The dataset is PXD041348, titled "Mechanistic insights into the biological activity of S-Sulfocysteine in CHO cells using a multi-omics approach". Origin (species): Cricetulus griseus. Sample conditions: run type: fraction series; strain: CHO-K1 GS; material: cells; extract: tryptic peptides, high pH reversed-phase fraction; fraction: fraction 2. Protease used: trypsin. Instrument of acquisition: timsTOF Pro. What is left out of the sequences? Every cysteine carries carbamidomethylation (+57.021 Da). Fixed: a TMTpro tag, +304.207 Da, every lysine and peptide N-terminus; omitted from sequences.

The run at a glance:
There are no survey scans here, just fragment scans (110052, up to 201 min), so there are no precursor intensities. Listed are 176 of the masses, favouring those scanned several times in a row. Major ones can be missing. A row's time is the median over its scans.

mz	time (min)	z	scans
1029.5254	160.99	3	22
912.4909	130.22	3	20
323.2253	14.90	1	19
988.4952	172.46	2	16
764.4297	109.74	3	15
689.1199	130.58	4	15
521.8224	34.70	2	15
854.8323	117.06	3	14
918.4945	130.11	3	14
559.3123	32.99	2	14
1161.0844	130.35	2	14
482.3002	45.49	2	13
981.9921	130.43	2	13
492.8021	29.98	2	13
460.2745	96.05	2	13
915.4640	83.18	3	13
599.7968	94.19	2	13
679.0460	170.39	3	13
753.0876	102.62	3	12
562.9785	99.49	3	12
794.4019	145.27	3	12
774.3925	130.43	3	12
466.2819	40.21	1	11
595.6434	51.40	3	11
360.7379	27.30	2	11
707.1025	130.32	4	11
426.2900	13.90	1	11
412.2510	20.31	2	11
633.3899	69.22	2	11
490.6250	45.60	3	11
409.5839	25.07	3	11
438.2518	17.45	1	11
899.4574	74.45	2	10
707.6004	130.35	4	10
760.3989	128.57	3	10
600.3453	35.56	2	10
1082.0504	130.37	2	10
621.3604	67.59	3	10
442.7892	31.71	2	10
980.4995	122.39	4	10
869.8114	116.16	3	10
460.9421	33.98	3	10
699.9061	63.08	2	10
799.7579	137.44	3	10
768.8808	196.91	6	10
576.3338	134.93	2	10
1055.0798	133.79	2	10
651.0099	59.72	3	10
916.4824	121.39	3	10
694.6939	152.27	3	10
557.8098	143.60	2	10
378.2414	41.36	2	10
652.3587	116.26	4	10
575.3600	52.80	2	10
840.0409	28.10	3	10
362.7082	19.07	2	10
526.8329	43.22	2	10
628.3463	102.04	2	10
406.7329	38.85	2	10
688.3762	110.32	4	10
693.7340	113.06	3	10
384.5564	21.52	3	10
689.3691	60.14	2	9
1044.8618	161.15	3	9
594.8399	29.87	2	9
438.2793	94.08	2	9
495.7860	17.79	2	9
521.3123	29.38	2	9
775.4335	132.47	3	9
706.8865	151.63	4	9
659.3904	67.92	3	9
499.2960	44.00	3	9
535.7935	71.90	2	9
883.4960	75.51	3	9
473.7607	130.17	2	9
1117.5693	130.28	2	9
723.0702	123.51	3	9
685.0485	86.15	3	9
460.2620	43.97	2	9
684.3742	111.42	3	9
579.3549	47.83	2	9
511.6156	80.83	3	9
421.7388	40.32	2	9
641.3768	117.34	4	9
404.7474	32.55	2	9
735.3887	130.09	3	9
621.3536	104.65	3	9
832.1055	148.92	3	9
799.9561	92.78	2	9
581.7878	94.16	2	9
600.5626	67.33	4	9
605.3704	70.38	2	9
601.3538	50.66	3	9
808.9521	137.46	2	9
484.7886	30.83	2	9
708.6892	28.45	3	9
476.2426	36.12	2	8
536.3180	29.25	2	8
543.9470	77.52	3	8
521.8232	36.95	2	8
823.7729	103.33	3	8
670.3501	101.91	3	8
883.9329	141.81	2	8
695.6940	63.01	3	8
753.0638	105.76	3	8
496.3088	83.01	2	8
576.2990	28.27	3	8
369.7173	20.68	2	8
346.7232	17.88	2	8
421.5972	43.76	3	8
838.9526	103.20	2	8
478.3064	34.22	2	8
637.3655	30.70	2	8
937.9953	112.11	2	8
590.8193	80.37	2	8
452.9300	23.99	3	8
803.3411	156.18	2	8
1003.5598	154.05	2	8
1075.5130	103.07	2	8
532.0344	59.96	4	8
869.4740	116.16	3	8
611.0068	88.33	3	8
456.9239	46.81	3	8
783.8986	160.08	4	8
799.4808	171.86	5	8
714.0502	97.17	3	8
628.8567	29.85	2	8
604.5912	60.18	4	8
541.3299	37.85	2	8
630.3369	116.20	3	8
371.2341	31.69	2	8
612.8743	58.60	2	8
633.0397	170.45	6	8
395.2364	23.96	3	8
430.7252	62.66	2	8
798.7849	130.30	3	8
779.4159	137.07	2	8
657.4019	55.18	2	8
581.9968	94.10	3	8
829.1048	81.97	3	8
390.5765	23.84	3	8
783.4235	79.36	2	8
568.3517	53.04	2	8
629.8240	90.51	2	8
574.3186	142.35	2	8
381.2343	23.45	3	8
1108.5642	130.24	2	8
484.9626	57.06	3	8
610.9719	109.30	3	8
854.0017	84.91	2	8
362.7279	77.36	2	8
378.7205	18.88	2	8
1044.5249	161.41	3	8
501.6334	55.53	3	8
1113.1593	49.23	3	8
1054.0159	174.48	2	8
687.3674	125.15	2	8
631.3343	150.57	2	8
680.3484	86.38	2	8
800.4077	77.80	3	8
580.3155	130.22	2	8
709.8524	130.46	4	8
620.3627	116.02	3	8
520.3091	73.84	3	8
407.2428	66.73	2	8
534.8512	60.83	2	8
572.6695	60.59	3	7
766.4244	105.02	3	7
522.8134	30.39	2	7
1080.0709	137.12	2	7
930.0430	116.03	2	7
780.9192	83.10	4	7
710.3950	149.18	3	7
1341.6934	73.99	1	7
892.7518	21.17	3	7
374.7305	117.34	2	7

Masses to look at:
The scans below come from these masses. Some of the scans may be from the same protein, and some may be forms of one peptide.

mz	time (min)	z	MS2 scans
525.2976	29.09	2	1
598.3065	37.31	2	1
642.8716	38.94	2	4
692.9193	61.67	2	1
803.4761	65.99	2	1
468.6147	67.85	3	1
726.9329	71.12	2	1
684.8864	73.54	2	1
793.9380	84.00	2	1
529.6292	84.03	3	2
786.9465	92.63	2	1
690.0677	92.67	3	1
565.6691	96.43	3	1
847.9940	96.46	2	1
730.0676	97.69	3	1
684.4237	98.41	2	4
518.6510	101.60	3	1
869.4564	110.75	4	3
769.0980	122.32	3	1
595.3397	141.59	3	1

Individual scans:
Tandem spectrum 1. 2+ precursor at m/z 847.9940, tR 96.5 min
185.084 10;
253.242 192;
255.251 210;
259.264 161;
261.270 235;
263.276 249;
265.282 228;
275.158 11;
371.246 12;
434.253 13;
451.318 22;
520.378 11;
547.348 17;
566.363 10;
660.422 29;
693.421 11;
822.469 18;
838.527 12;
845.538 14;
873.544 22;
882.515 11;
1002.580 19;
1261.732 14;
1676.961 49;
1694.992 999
Proposed sequence: ELLNVENQK
ID confidence: probable, 90%
Peak labels: 434.25 = b1, 451.32 = y1, 547.35 = b2, 660.42 = b3, 693.42 = y3, 822.47 = y4, 845.54 = a5, 873.54 = b5, 1002.58 = b6, 1261.73 = y8, 1694.99 = precursor

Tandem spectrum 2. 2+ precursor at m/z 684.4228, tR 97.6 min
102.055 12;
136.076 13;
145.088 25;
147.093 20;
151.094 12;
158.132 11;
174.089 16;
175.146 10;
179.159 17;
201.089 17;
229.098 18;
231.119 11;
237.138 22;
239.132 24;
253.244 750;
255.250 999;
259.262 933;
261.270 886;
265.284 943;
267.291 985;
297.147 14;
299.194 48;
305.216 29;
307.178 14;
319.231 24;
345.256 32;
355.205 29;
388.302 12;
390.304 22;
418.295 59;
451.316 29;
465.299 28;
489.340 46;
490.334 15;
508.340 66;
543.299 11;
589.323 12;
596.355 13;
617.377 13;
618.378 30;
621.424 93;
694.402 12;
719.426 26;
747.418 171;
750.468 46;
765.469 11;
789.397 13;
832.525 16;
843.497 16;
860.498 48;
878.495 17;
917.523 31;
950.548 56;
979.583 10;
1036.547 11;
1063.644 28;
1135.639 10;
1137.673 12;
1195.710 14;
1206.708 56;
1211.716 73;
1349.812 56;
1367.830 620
Proposed sequence: LAEELGK
ID confidence: probable, 85%
Other candidates: something else (outside chance, 15%)
Peak labels: 102.06 = E immonium, 305.22 = intact tag, 390.30 = a1, 418.30 = b1, 451.32 = y1, 489.34 = b2, 508.34 = y2, 618.38 = b3, 621.42 = y3, 719.43 = a4, 747.42 = b4, 750.47 = y4, 860.50 = b5, 917.52 = b6, 950.55 = y6, 1367.83 = precursor

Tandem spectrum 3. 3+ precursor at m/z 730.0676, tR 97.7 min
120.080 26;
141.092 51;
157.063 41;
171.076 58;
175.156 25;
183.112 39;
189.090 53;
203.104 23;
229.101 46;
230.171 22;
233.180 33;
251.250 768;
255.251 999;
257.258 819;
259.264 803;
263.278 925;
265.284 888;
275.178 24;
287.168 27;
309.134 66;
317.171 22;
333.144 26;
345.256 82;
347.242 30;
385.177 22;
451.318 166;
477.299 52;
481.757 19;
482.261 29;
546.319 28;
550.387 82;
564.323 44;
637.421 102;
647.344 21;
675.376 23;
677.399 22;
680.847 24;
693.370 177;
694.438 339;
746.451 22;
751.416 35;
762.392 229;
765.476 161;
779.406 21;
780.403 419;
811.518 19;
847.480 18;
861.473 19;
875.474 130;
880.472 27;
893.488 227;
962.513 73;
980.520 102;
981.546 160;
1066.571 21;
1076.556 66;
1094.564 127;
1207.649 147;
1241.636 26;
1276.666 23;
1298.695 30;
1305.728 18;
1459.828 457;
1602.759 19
Proposed sequence: TASESISNLSEAGSVK
ID confidence: secure, 99%
Peak labels: 451.32 = y1, 477.30 = b2, 546.32 = b3-H2O, 550.39 = y2, 564.32 = b3, 637.42 = y3, 693.37 = b4, 694.44 = y4, 762.39 = b5-H2O, 765.48 = y5, 780.40 = b5, 875.47 = b6-H2O, 893.49 = b6, 962.51 = b7-H2O, 980.52 = b7, 981.55 = y7, 1066.57 = a8, 1076.56 = b8-H2O, 1094.56 = b8, 1207.65 = b9, 1276.67 = b10-H2O

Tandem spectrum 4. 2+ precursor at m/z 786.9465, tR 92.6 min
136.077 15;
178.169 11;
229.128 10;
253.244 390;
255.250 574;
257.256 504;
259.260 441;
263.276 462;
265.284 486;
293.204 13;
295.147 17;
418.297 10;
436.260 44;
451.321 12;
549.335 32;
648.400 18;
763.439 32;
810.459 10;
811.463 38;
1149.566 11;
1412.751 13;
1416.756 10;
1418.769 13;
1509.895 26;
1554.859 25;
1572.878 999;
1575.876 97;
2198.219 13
Proposed sequence: MLVDTEEK
ID confidence: probable, 90%
Peak labels: 436.26 = b1, 451.32 = y1, 549.34 = b2, 648.40 = b3, 763.44 = b4, 810.46 = y4, 1572.88 = precursor

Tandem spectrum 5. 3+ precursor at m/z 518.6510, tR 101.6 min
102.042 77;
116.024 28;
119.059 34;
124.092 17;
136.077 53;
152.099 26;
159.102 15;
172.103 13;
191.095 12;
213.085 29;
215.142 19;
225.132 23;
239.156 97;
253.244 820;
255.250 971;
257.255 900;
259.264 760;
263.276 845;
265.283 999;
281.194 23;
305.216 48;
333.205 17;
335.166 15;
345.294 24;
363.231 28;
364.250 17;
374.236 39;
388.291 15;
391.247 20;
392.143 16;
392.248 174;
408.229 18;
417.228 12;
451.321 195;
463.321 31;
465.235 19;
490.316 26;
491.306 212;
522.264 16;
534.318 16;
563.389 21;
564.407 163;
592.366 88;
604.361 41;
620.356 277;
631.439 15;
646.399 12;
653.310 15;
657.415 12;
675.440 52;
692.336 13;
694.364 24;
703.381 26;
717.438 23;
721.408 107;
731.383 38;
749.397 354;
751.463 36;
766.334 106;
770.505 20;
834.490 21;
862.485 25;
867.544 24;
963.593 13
Proposed sequence: SVEELQLK
ID confidence: secure, 99%
Peak labels: 305.22 = intact tag, 364.25 = a1, 392.25 = b1, 451.32 = y1, 463.32 = a2, 491.31 = b2, 564.41 = y2, 592.37 = a3, 620.36 = b3, 675.44 = y3-NH3, 721.41 = a4, 731.38 = b4-H2O, 749.40 = b4, 834.49 = a5, 862.49 = b5

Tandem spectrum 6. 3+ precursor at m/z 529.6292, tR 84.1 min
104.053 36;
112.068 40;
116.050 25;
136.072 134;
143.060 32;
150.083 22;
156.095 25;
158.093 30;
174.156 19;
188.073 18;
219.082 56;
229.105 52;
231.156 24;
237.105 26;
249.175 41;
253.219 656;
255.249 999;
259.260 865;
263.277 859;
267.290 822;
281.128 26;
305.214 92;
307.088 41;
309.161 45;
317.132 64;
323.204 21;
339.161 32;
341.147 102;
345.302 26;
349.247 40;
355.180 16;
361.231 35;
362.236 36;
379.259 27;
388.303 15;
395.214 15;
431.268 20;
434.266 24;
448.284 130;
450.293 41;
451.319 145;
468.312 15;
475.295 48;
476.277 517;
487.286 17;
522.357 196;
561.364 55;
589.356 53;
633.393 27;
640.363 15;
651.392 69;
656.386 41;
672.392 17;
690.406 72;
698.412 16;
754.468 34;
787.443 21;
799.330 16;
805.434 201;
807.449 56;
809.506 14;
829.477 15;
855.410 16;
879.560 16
Proposed sequence: GNLTDMEAK
ID confidence: secure, 99%
Peak labels: 104.05 = M immonium, 305.21 = intact tag, 362.24 = b1, 448.28 = a2, 451.32 = y1, 476.28 = b2, 522.36 = y2, 561.36 = a3, 589.36 = b3, 633.39 = y3-H2O, 651.39 = y3, 672.39 = b4-H2O, 690.41 = b4, 805.43 = b5

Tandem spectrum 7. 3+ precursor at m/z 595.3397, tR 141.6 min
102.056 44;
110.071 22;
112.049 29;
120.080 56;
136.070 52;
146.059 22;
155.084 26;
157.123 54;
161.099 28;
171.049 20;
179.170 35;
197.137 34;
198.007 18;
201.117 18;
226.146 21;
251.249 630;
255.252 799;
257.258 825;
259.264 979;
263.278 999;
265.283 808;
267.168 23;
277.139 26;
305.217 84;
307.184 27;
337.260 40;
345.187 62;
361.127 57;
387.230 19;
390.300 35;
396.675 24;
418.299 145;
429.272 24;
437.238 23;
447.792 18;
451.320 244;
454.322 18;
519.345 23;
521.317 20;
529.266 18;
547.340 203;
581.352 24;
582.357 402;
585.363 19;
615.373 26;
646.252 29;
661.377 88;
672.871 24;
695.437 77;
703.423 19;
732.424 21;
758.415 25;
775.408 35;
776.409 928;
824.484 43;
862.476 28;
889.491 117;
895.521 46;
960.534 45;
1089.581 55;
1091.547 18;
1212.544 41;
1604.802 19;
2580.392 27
Proposed sequence: LENDIAEIMK
ID confidence: secure, 99%
Peak labels: 102.06 = E immonium, 390.30 = a1, 418.30 = b1, 451.32 = y1, 519.35 = a2, 547.34 = b2, 582.36 = y2, 661.38 = b3, 695.44 = y3, 776.41 = b4, 824.48 = y4, 889.49 = b5, 895.52 = y5, 960.53 = b6, 1089.58 = b7

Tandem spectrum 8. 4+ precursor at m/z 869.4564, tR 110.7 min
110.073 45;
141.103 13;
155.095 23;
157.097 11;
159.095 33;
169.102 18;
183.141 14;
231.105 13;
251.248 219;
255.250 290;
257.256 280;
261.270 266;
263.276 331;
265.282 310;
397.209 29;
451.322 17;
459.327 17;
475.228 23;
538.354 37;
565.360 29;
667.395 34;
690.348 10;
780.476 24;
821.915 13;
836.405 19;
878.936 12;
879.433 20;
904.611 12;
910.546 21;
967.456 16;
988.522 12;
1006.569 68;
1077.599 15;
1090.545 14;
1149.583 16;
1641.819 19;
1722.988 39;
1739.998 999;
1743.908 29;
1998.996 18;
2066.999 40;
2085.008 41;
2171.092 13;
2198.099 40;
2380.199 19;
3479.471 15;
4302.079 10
Proposed sequence: SEEETSPLVTHQNPSGSLVTAPELESK
ID confidence: probable, 90%
Peak labels: 110.07 = H immonium, 451.32 = y1, 538.35 = y2, 667.40 = y3, 780.48 = y4, 821.92 = b12++, 878.94 = b13++, 879.43 = b13++ M+1, 967.46 = b6, 1006.57 = y6, 1077.60 = y7, 1090.55 = b18-H2O++, 2067.00 = b17-H2O, 2085.01 = b17, 2198.10 = b18, 2380.20 = b20-H2O

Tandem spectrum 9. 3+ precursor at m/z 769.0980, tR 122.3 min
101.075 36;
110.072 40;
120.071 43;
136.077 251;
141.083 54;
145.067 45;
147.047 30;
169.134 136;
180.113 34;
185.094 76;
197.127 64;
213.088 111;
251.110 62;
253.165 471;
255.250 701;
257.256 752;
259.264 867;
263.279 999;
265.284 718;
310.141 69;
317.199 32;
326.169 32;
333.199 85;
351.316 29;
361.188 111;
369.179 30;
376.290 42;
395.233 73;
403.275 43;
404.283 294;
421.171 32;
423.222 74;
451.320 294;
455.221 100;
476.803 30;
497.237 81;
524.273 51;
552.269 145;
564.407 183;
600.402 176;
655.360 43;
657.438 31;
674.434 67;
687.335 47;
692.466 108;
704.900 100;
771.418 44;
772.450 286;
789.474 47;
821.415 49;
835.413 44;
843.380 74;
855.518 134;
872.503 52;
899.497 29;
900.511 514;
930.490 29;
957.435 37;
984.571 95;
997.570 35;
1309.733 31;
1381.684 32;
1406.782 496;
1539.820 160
Proposed sequence: no peptide assigned
Seems to contain ions of: VPVGDQPPDIEYQIK (3+), giving 451.32 = y1, 564.41 = y2, 600.40 = b3, 692.47 = y3, 772.45 = b5, 900.51 = b6, 984.57 = y5, 997.57 = b7, 1309.73 = y8, 1406.78 = y9

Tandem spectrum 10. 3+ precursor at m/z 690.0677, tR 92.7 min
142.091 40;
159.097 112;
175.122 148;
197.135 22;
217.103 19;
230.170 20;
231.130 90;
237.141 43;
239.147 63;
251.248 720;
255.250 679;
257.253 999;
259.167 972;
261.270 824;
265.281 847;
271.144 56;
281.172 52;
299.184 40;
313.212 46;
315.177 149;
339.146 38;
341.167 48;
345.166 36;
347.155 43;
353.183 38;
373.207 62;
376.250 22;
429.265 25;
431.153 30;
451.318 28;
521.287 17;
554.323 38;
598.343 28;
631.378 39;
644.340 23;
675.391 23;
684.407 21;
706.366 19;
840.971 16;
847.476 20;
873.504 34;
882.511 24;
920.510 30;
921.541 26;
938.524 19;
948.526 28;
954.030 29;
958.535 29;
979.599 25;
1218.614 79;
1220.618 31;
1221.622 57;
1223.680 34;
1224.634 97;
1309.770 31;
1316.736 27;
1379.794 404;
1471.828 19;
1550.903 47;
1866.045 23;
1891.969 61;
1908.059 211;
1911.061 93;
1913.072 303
Proposed sequence: ANSEGKLEIETLR
ID confidence: probable, 90%
Peak labels: 175.12 = y1, 376.25 = b1, 598.34 = b6++, 631.38 = y5, 706.37 = b4, 873.50 = y7, 938.52 = b12-H2O++, 1550.90 = b9

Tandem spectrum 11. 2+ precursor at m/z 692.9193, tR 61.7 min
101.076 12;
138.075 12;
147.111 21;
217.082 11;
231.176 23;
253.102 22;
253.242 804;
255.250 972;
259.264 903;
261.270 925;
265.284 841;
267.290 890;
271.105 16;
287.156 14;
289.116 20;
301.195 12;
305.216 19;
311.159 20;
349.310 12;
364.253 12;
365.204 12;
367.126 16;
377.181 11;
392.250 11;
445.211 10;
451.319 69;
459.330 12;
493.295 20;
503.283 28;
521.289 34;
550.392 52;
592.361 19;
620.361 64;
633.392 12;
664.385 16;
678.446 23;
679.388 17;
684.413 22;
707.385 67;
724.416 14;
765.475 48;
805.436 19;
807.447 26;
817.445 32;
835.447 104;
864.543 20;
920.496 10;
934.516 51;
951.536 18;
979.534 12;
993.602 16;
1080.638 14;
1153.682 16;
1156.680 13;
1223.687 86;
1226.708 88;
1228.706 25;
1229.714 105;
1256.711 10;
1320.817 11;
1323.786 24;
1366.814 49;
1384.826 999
Proposed sequence: SEVSQVK
ID confidence: probable, 90%
Peak labels: 305.22 = intact tag, 364.25 = a1, 392.25 = b1, 451.32 = y1, 493.30 = a2, 503.28 = b2-H2O, 521.29 = b2, 550.39 = y2, 592.36 = a3, 620.36 = b3, 678.45 = y3, 684.41 = precursor-NH3++, 707.39 = b4, 765.48 = y4, 807.45 = a5, 817.45 = b5-H2O, 835.45 = b5, 864.54 = y5, 934.52 = b6, 993.60 = y6, 1384.83 = precursor

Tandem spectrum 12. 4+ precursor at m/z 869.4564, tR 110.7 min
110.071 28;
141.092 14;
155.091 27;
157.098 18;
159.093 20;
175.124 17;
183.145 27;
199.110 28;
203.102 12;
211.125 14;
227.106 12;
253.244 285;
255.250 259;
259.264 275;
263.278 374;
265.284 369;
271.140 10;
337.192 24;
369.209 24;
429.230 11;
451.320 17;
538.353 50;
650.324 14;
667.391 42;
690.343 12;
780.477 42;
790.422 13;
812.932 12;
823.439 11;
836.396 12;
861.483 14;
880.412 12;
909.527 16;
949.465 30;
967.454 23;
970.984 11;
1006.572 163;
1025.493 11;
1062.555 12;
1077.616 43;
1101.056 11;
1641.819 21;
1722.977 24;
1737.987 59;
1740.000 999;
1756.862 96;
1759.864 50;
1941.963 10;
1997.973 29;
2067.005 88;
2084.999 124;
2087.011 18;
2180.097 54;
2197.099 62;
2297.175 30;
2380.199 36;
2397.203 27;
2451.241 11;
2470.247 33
Same precursor as scan 8 and at about the same time. Recurring here: that scan's b6, b17, y1, y2, y3, y4, y6 and y7.
Proposed sequence: SEEETSPLVTHQNPSGSLVTAPELESK
ID confidence: secure, 99%
Peak labels: 110.07 = H immonium, 451.32 = y1, 538.35 = y2, 650.32 = b3, 667.39 = y3, 780.48 = y4, 880.41 = b5, 909.53 = y5, 967.45 = b6, 970.98 = b15++, 1006.57 = y6, 1077.62 = y7, 1756.86 = b13, 1997.97 = b16, 2067.01 = b17-H2O, 2085.00 = b17, 2180.10 = b18-H2O, 2297.18 = b19, 2380.20 = b20-H2O, 2451.24 = b21-H2O

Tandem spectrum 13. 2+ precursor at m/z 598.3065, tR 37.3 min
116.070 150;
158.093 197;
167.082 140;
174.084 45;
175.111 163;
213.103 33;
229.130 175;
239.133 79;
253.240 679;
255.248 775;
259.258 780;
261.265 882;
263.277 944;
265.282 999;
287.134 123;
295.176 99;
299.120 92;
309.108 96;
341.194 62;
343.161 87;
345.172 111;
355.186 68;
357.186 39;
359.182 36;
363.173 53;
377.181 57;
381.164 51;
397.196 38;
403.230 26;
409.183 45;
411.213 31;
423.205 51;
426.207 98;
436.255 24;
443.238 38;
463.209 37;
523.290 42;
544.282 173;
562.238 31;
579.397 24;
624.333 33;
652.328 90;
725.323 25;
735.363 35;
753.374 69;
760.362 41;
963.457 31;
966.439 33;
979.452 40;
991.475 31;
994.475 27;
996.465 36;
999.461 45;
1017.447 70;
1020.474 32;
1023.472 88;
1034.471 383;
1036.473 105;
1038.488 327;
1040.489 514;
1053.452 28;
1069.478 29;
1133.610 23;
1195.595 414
Proposed sequence: MSETPNGR
ID confidence: probable, 90%
Peak labels: 158.09 = y1-NH3, 426.21 = y4-NH3, 436.26 = b1, 443.24 = y4, 523.29 = b2, 544.28 = y5, 624.33 = a3, 652.33 = b3, 735.36 = b4-H2O, 753.37 = b4, 760.36 = y7

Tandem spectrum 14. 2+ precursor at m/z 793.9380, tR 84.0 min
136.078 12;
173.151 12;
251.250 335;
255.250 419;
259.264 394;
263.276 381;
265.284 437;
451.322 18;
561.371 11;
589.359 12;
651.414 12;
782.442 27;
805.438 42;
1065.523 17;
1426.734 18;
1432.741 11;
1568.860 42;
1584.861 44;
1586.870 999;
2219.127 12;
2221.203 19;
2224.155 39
The same neutral mass as scan 6, in a different charge state and at about the same time. Recurring here: that scan's b3, b5 and y1.
Proposed sequence: GNLTDMEAK
ID confidence: probable, 90%
Peak labels: 451.32 = y1, 561.37 = a3, 589.36 = b3, 782.44 = y4, 805.44 = b5, 1065.52 = b7, 1586.87 = precursor

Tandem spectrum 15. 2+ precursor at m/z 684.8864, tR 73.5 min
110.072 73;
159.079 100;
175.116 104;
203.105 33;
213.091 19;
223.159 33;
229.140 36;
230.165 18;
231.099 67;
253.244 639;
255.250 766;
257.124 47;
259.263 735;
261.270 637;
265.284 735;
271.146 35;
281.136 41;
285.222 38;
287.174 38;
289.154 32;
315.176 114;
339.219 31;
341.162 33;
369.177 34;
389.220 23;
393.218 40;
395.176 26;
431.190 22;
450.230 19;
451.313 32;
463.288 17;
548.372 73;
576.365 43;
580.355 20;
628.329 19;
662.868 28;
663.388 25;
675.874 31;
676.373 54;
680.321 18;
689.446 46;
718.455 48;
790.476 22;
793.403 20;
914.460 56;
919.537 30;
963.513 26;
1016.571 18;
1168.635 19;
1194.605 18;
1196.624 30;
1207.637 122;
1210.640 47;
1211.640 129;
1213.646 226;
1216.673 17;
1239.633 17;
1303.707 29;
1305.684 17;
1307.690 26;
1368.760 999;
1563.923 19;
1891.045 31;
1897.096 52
Proposed sequence: TGLLTETSSR
ID confidence: probable, 90%
Peak labels: 175.12 = y1, 281.14 = y5-H2O++, 450.23 = y4, 463.29 = b2, 548.37 = a3, 576.37 = b3, 675.87 = precursor-H2O++, 676.37 = precursor-NH3++, 680.32 = y6, 689.45 = b4, 793.40 = y7, 919.54 = b6, 963.51 = y9, 1368.76 = precursor

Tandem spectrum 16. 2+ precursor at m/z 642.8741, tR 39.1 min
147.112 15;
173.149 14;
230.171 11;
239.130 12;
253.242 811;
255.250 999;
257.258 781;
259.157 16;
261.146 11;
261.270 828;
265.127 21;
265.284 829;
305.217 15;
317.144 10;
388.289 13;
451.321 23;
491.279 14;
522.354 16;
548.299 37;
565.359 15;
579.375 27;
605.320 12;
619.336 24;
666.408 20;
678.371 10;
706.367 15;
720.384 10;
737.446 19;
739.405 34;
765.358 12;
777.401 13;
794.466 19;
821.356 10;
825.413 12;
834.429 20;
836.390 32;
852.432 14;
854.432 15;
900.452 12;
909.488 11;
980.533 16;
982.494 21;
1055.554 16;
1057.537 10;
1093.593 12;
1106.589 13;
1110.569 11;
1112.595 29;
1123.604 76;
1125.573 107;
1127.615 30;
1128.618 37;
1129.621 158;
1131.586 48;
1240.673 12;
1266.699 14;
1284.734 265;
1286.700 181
Proposed sequence: GENASAK
ID confidence: probable, 85%
Other candidates: something else (outside chance, 15%)
Peak labels: 305.22 = intact tag, 451.32 = y1, 491.28 = b2, 522.35 = y2, 605.32 = b3, 794.47 = y5, 834.43 = b6, 1284.73 = precursor
Probably co-isolated: GADCGAK (2+), giving 548.30 = b3, 579.38 = y3, 739.41 = y4, 836.39 = b6, 854.43 = y5

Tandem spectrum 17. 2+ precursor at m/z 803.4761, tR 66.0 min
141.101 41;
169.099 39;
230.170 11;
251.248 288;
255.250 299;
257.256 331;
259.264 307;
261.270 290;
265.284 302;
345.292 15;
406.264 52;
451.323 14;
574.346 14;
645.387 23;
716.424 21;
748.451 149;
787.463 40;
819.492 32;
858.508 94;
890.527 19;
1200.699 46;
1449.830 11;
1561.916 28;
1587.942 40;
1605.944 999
Proposed sequence: TPAAAAAPAEK
ID confidence: probable, 90%
Peak labels: 406.26 = b1, 451.32 = y1, 574.35 = b3, 645.39 = b4, 716.42 = b5, 748.45 = y4, 787.46 = b6, 819.49 = y5, 858.51 = b7, 890.53 = y6, 1200.70 = y10, 1605.94 = precursor

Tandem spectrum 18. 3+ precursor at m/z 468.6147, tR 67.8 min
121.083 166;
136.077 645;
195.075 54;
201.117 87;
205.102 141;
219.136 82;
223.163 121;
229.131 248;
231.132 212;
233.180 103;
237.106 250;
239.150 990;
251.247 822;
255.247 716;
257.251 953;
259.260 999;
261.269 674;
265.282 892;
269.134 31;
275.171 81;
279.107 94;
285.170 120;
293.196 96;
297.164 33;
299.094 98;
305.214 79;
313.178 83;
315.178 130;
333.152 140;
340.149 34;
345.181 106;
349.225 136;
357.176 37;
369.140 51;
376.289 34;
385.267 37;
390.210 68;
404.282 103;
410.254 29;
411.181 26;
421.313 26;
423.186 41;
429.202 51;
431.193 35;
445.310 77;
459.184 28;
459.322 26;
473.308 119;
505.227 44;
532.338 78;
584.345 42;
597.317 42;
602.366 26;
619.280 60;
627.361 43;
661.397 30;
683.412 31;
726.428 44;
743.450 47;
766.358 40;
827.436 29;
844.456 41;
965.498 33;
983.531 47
Proposed sequence: VQEVAELRR
ID confidence: probable, 90%
Peak labels: 305.21 = intact tag, 376.29 = a1, 404.28 = b1, 532.34 = b2, 627.36 = y5-NH3, 661.40 = b3, 726.43 = y6-NH3, 743.45 = y6, 983.53 = y8-NH3

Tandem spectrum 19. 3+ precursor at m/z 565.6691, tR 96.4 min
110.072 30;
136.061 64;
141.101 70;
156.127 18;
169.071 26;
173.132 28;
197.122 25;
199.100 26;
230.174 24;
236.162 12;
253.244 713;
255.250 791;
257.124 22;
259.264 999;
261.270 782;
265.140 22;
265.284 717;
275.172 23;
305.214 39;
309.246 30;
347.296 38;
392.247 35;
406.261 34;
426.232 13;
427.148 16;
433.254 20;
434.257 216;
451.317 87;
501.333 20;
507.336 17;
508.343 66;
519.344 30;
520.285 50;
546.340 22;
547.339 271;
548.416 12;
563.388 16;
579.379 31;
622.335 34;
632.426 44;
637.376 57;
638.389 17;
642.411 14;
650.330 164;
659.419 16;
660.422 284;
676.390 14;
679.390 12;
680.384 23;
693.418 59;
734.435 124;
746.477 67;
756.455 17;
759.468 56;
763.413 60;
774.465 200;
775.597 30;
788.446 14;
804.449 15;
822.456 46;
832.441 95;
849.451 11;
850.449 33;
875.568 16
The same neutral mass as scan 1, in a different charge state and at about the same time. Recurring here: scan 1's b1, b2, b3, y1, y3 and y4.
Proposed sequence: ELLNVENQK
ID confidence: secure, 99%
Peak labels: 305.21 = intact tag, 406.26 = a1, 434.26 = b1, 451.32 = y1, 519.34 = a2, 547.34 = b2, 579.38 = y2, 632.43 = a3, 642.41 = b3-H2O, 660.42 = b3, 676.39 = y3-NH3, 693.42 = y3, 756.46 = b4-H2O, 774.47 = b4, 804.45 = y4-H2O, 822.46 = y4
Probably co-isolated: SEELSLPEGK (3+), giving 508.34 = y2, 650.33 = b3, 734.44 = y4, 763.41 = b4, 850.45 = b5

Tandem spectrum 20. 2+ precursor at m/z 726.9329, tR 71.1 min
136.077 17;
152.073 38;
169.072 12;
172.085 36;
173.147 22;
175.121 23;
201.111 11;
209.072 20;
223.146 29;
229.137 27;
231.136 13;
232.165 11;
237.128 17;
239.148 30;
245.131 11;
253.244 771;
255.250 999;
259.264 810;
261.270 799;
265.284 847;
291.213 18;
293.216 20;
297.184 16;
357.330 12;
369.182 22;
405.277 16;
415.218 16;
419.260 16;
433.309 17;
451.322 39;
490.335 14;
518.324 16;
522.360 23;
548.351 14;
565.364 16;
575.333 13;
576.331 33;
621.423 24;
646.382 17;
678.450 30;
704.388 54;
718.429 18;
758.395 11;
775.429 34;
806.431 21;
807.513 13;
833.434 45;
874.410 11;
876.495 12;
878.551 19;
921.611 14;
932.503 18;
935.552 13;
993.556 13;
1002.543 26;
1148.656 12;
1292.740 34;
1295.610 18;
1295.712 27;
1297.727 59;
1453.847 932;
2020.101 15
Proposed sequence: NVQELNK
ID confidence: probable, 90%
Peak labels: 419.26 = b1, 433.31 = y1-H2O, 451.32 = y1, 490.34 = a2, 518.32 = b2, 565.36 = y2, 646.38 = b3, 678.45 = y3, 718.43 = precursor-NH3++, 758.40 = b4-NH3, 775.43 = b4, 935.55 = y5

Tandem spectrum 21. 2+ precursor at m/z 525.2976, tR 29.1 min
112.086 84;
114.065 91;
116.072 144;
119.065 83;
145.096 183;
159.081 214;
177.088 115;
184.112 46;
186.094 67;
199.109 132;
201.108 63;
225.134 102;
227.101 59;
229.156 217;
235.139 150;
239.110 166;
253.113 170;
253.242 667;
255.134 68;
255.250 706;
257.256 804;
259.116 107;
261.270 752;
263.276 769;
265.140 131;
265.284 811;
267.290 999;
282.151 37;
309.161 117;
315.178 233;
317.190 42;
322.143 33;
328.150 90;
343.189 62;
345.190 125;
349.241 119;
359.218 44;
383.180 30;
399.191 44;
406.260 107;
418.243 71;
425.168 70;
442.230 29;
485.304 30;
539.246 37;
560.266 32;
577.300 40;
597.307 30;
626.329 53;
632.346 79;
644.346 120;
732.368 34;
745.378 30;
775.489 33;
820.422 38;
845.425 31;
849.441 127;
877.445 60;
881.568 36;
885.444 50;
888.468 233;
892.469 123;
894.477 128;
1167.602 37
Proposed sequence: TPETAAR
ID confidence: probable, 85%
Other candidates: something else (outside chance, 15%)
Peak labels: 112.09 = R-NH3 immonium, 201.11 = y4-NH3++, 265.14 = y5-H2O++, 317.19 = y3, 406.26 = b1, 418.24 = y4, 485.30 = b2-H2O, 626.33 = y6-H2O, 632.35 = b3, 644.35 = y6

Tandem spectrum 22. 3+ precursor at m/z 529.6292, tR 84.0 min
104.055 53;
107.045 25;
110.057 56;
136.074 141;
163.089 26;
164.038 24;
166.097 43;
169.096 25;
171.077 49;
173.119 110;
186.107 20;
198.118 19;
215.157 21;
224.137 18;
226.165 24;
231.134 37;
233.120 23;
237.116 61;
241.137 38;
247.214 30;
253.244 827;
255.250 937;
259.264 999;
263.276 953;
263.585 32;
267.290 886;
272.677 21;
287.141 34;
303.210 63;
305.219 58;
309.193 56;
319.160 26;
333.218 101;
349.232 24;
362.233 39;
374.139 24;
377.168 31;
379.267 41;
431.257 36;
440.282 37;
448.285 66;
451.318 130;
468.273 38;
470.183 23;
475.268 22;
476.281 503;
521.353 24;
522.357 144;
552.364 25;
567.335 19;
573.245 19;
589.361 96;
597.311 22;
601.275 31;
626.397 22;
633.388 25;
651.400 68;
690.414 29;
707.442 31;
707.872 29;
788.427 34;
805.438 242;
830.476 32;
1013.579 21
The same precursor as scan 6 and at about the same time. Recurring here: scan 6's b1, b2, b3, b4, b5, y1, y2 and y3.
Proposed sequence: GNLTDMEAK
ID confidence: secure, 99%
Peak labels: 104.06 = M immonium, 226.17 = y1++, 362.23 = b1, 448.29 = a2, 451.32 = y1, 476.28 = b2, 522.36 = y2, 589.36 = b3, 633.39 = y3-H2O, 651.40 = y3, 690.41 = b4, 805.44 = b5

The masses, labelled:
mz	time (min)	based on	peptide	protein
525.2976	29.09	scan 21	TPETAAR	Amino acid transporter (G3H125)
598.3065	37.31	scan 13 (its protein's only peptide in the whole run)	MSETPNGR	Ldah (rests on one peptide)
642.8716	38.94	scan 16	GENASAK	Clip1
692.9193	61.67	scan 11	SEVSQVK	Clip1
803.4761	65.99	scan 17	TPAAAAAPAEK	Clip1
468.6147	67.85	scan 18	VQEVAELRR	Clip1
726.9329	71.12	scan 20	NVQELNK	Clip1
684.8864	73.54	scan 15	TGLLTETSSR	Clip1
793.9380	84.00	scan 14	GNLTDMEAK	Clip1
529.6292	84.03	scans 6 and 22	GNLTDMEAK	Clip1
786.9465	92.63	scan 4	MLVDTEEK	Clip1
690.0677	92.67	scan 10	ANSEGKLEIETLR	Clip1
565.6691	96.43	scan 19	ELLNVENQK	Clip1
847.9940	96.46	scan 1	ELLNVENQK	Clip1
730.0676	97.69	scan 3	TASESISNLSEAGSVK	Clip1
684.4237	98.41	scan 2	LAEELGK	Clip1
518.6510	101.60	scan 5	SVEELQLK	Clip1
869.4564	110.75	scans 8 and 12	SEEETSPLVTHQNPSGSLVTAPELESK	Amino acid transporter (G3H125)
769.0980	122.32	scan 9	not assigned	-
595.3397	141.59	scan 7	LENDIAEIMK	Clip1

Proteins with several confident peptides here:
- Scans 1, 2, 3, 4, 5, 6, 7, 10, 11, 14, 15, 16, 17, 18, 19, 20 and 22: 14 peptides of CAP-Gly domain-containing linker protein 1 isoform X1 (Clip1, A0A9J7GTR7). These scans cover residues 25-35, 190-205, 332-341, 522-530, 781-793, 839-845, 899-907, 925-934, 956-963, 1049-1056, 1888-1894, 1897-1905, 1937-1943 and 2016-2022 of its 2193 residues.
- Scans 8, 12 and 21: 2 peptides of Amino acid transporter (I79_003849, G3H125). These scans cover residues 24-30 and 502-528 of its 532 residues.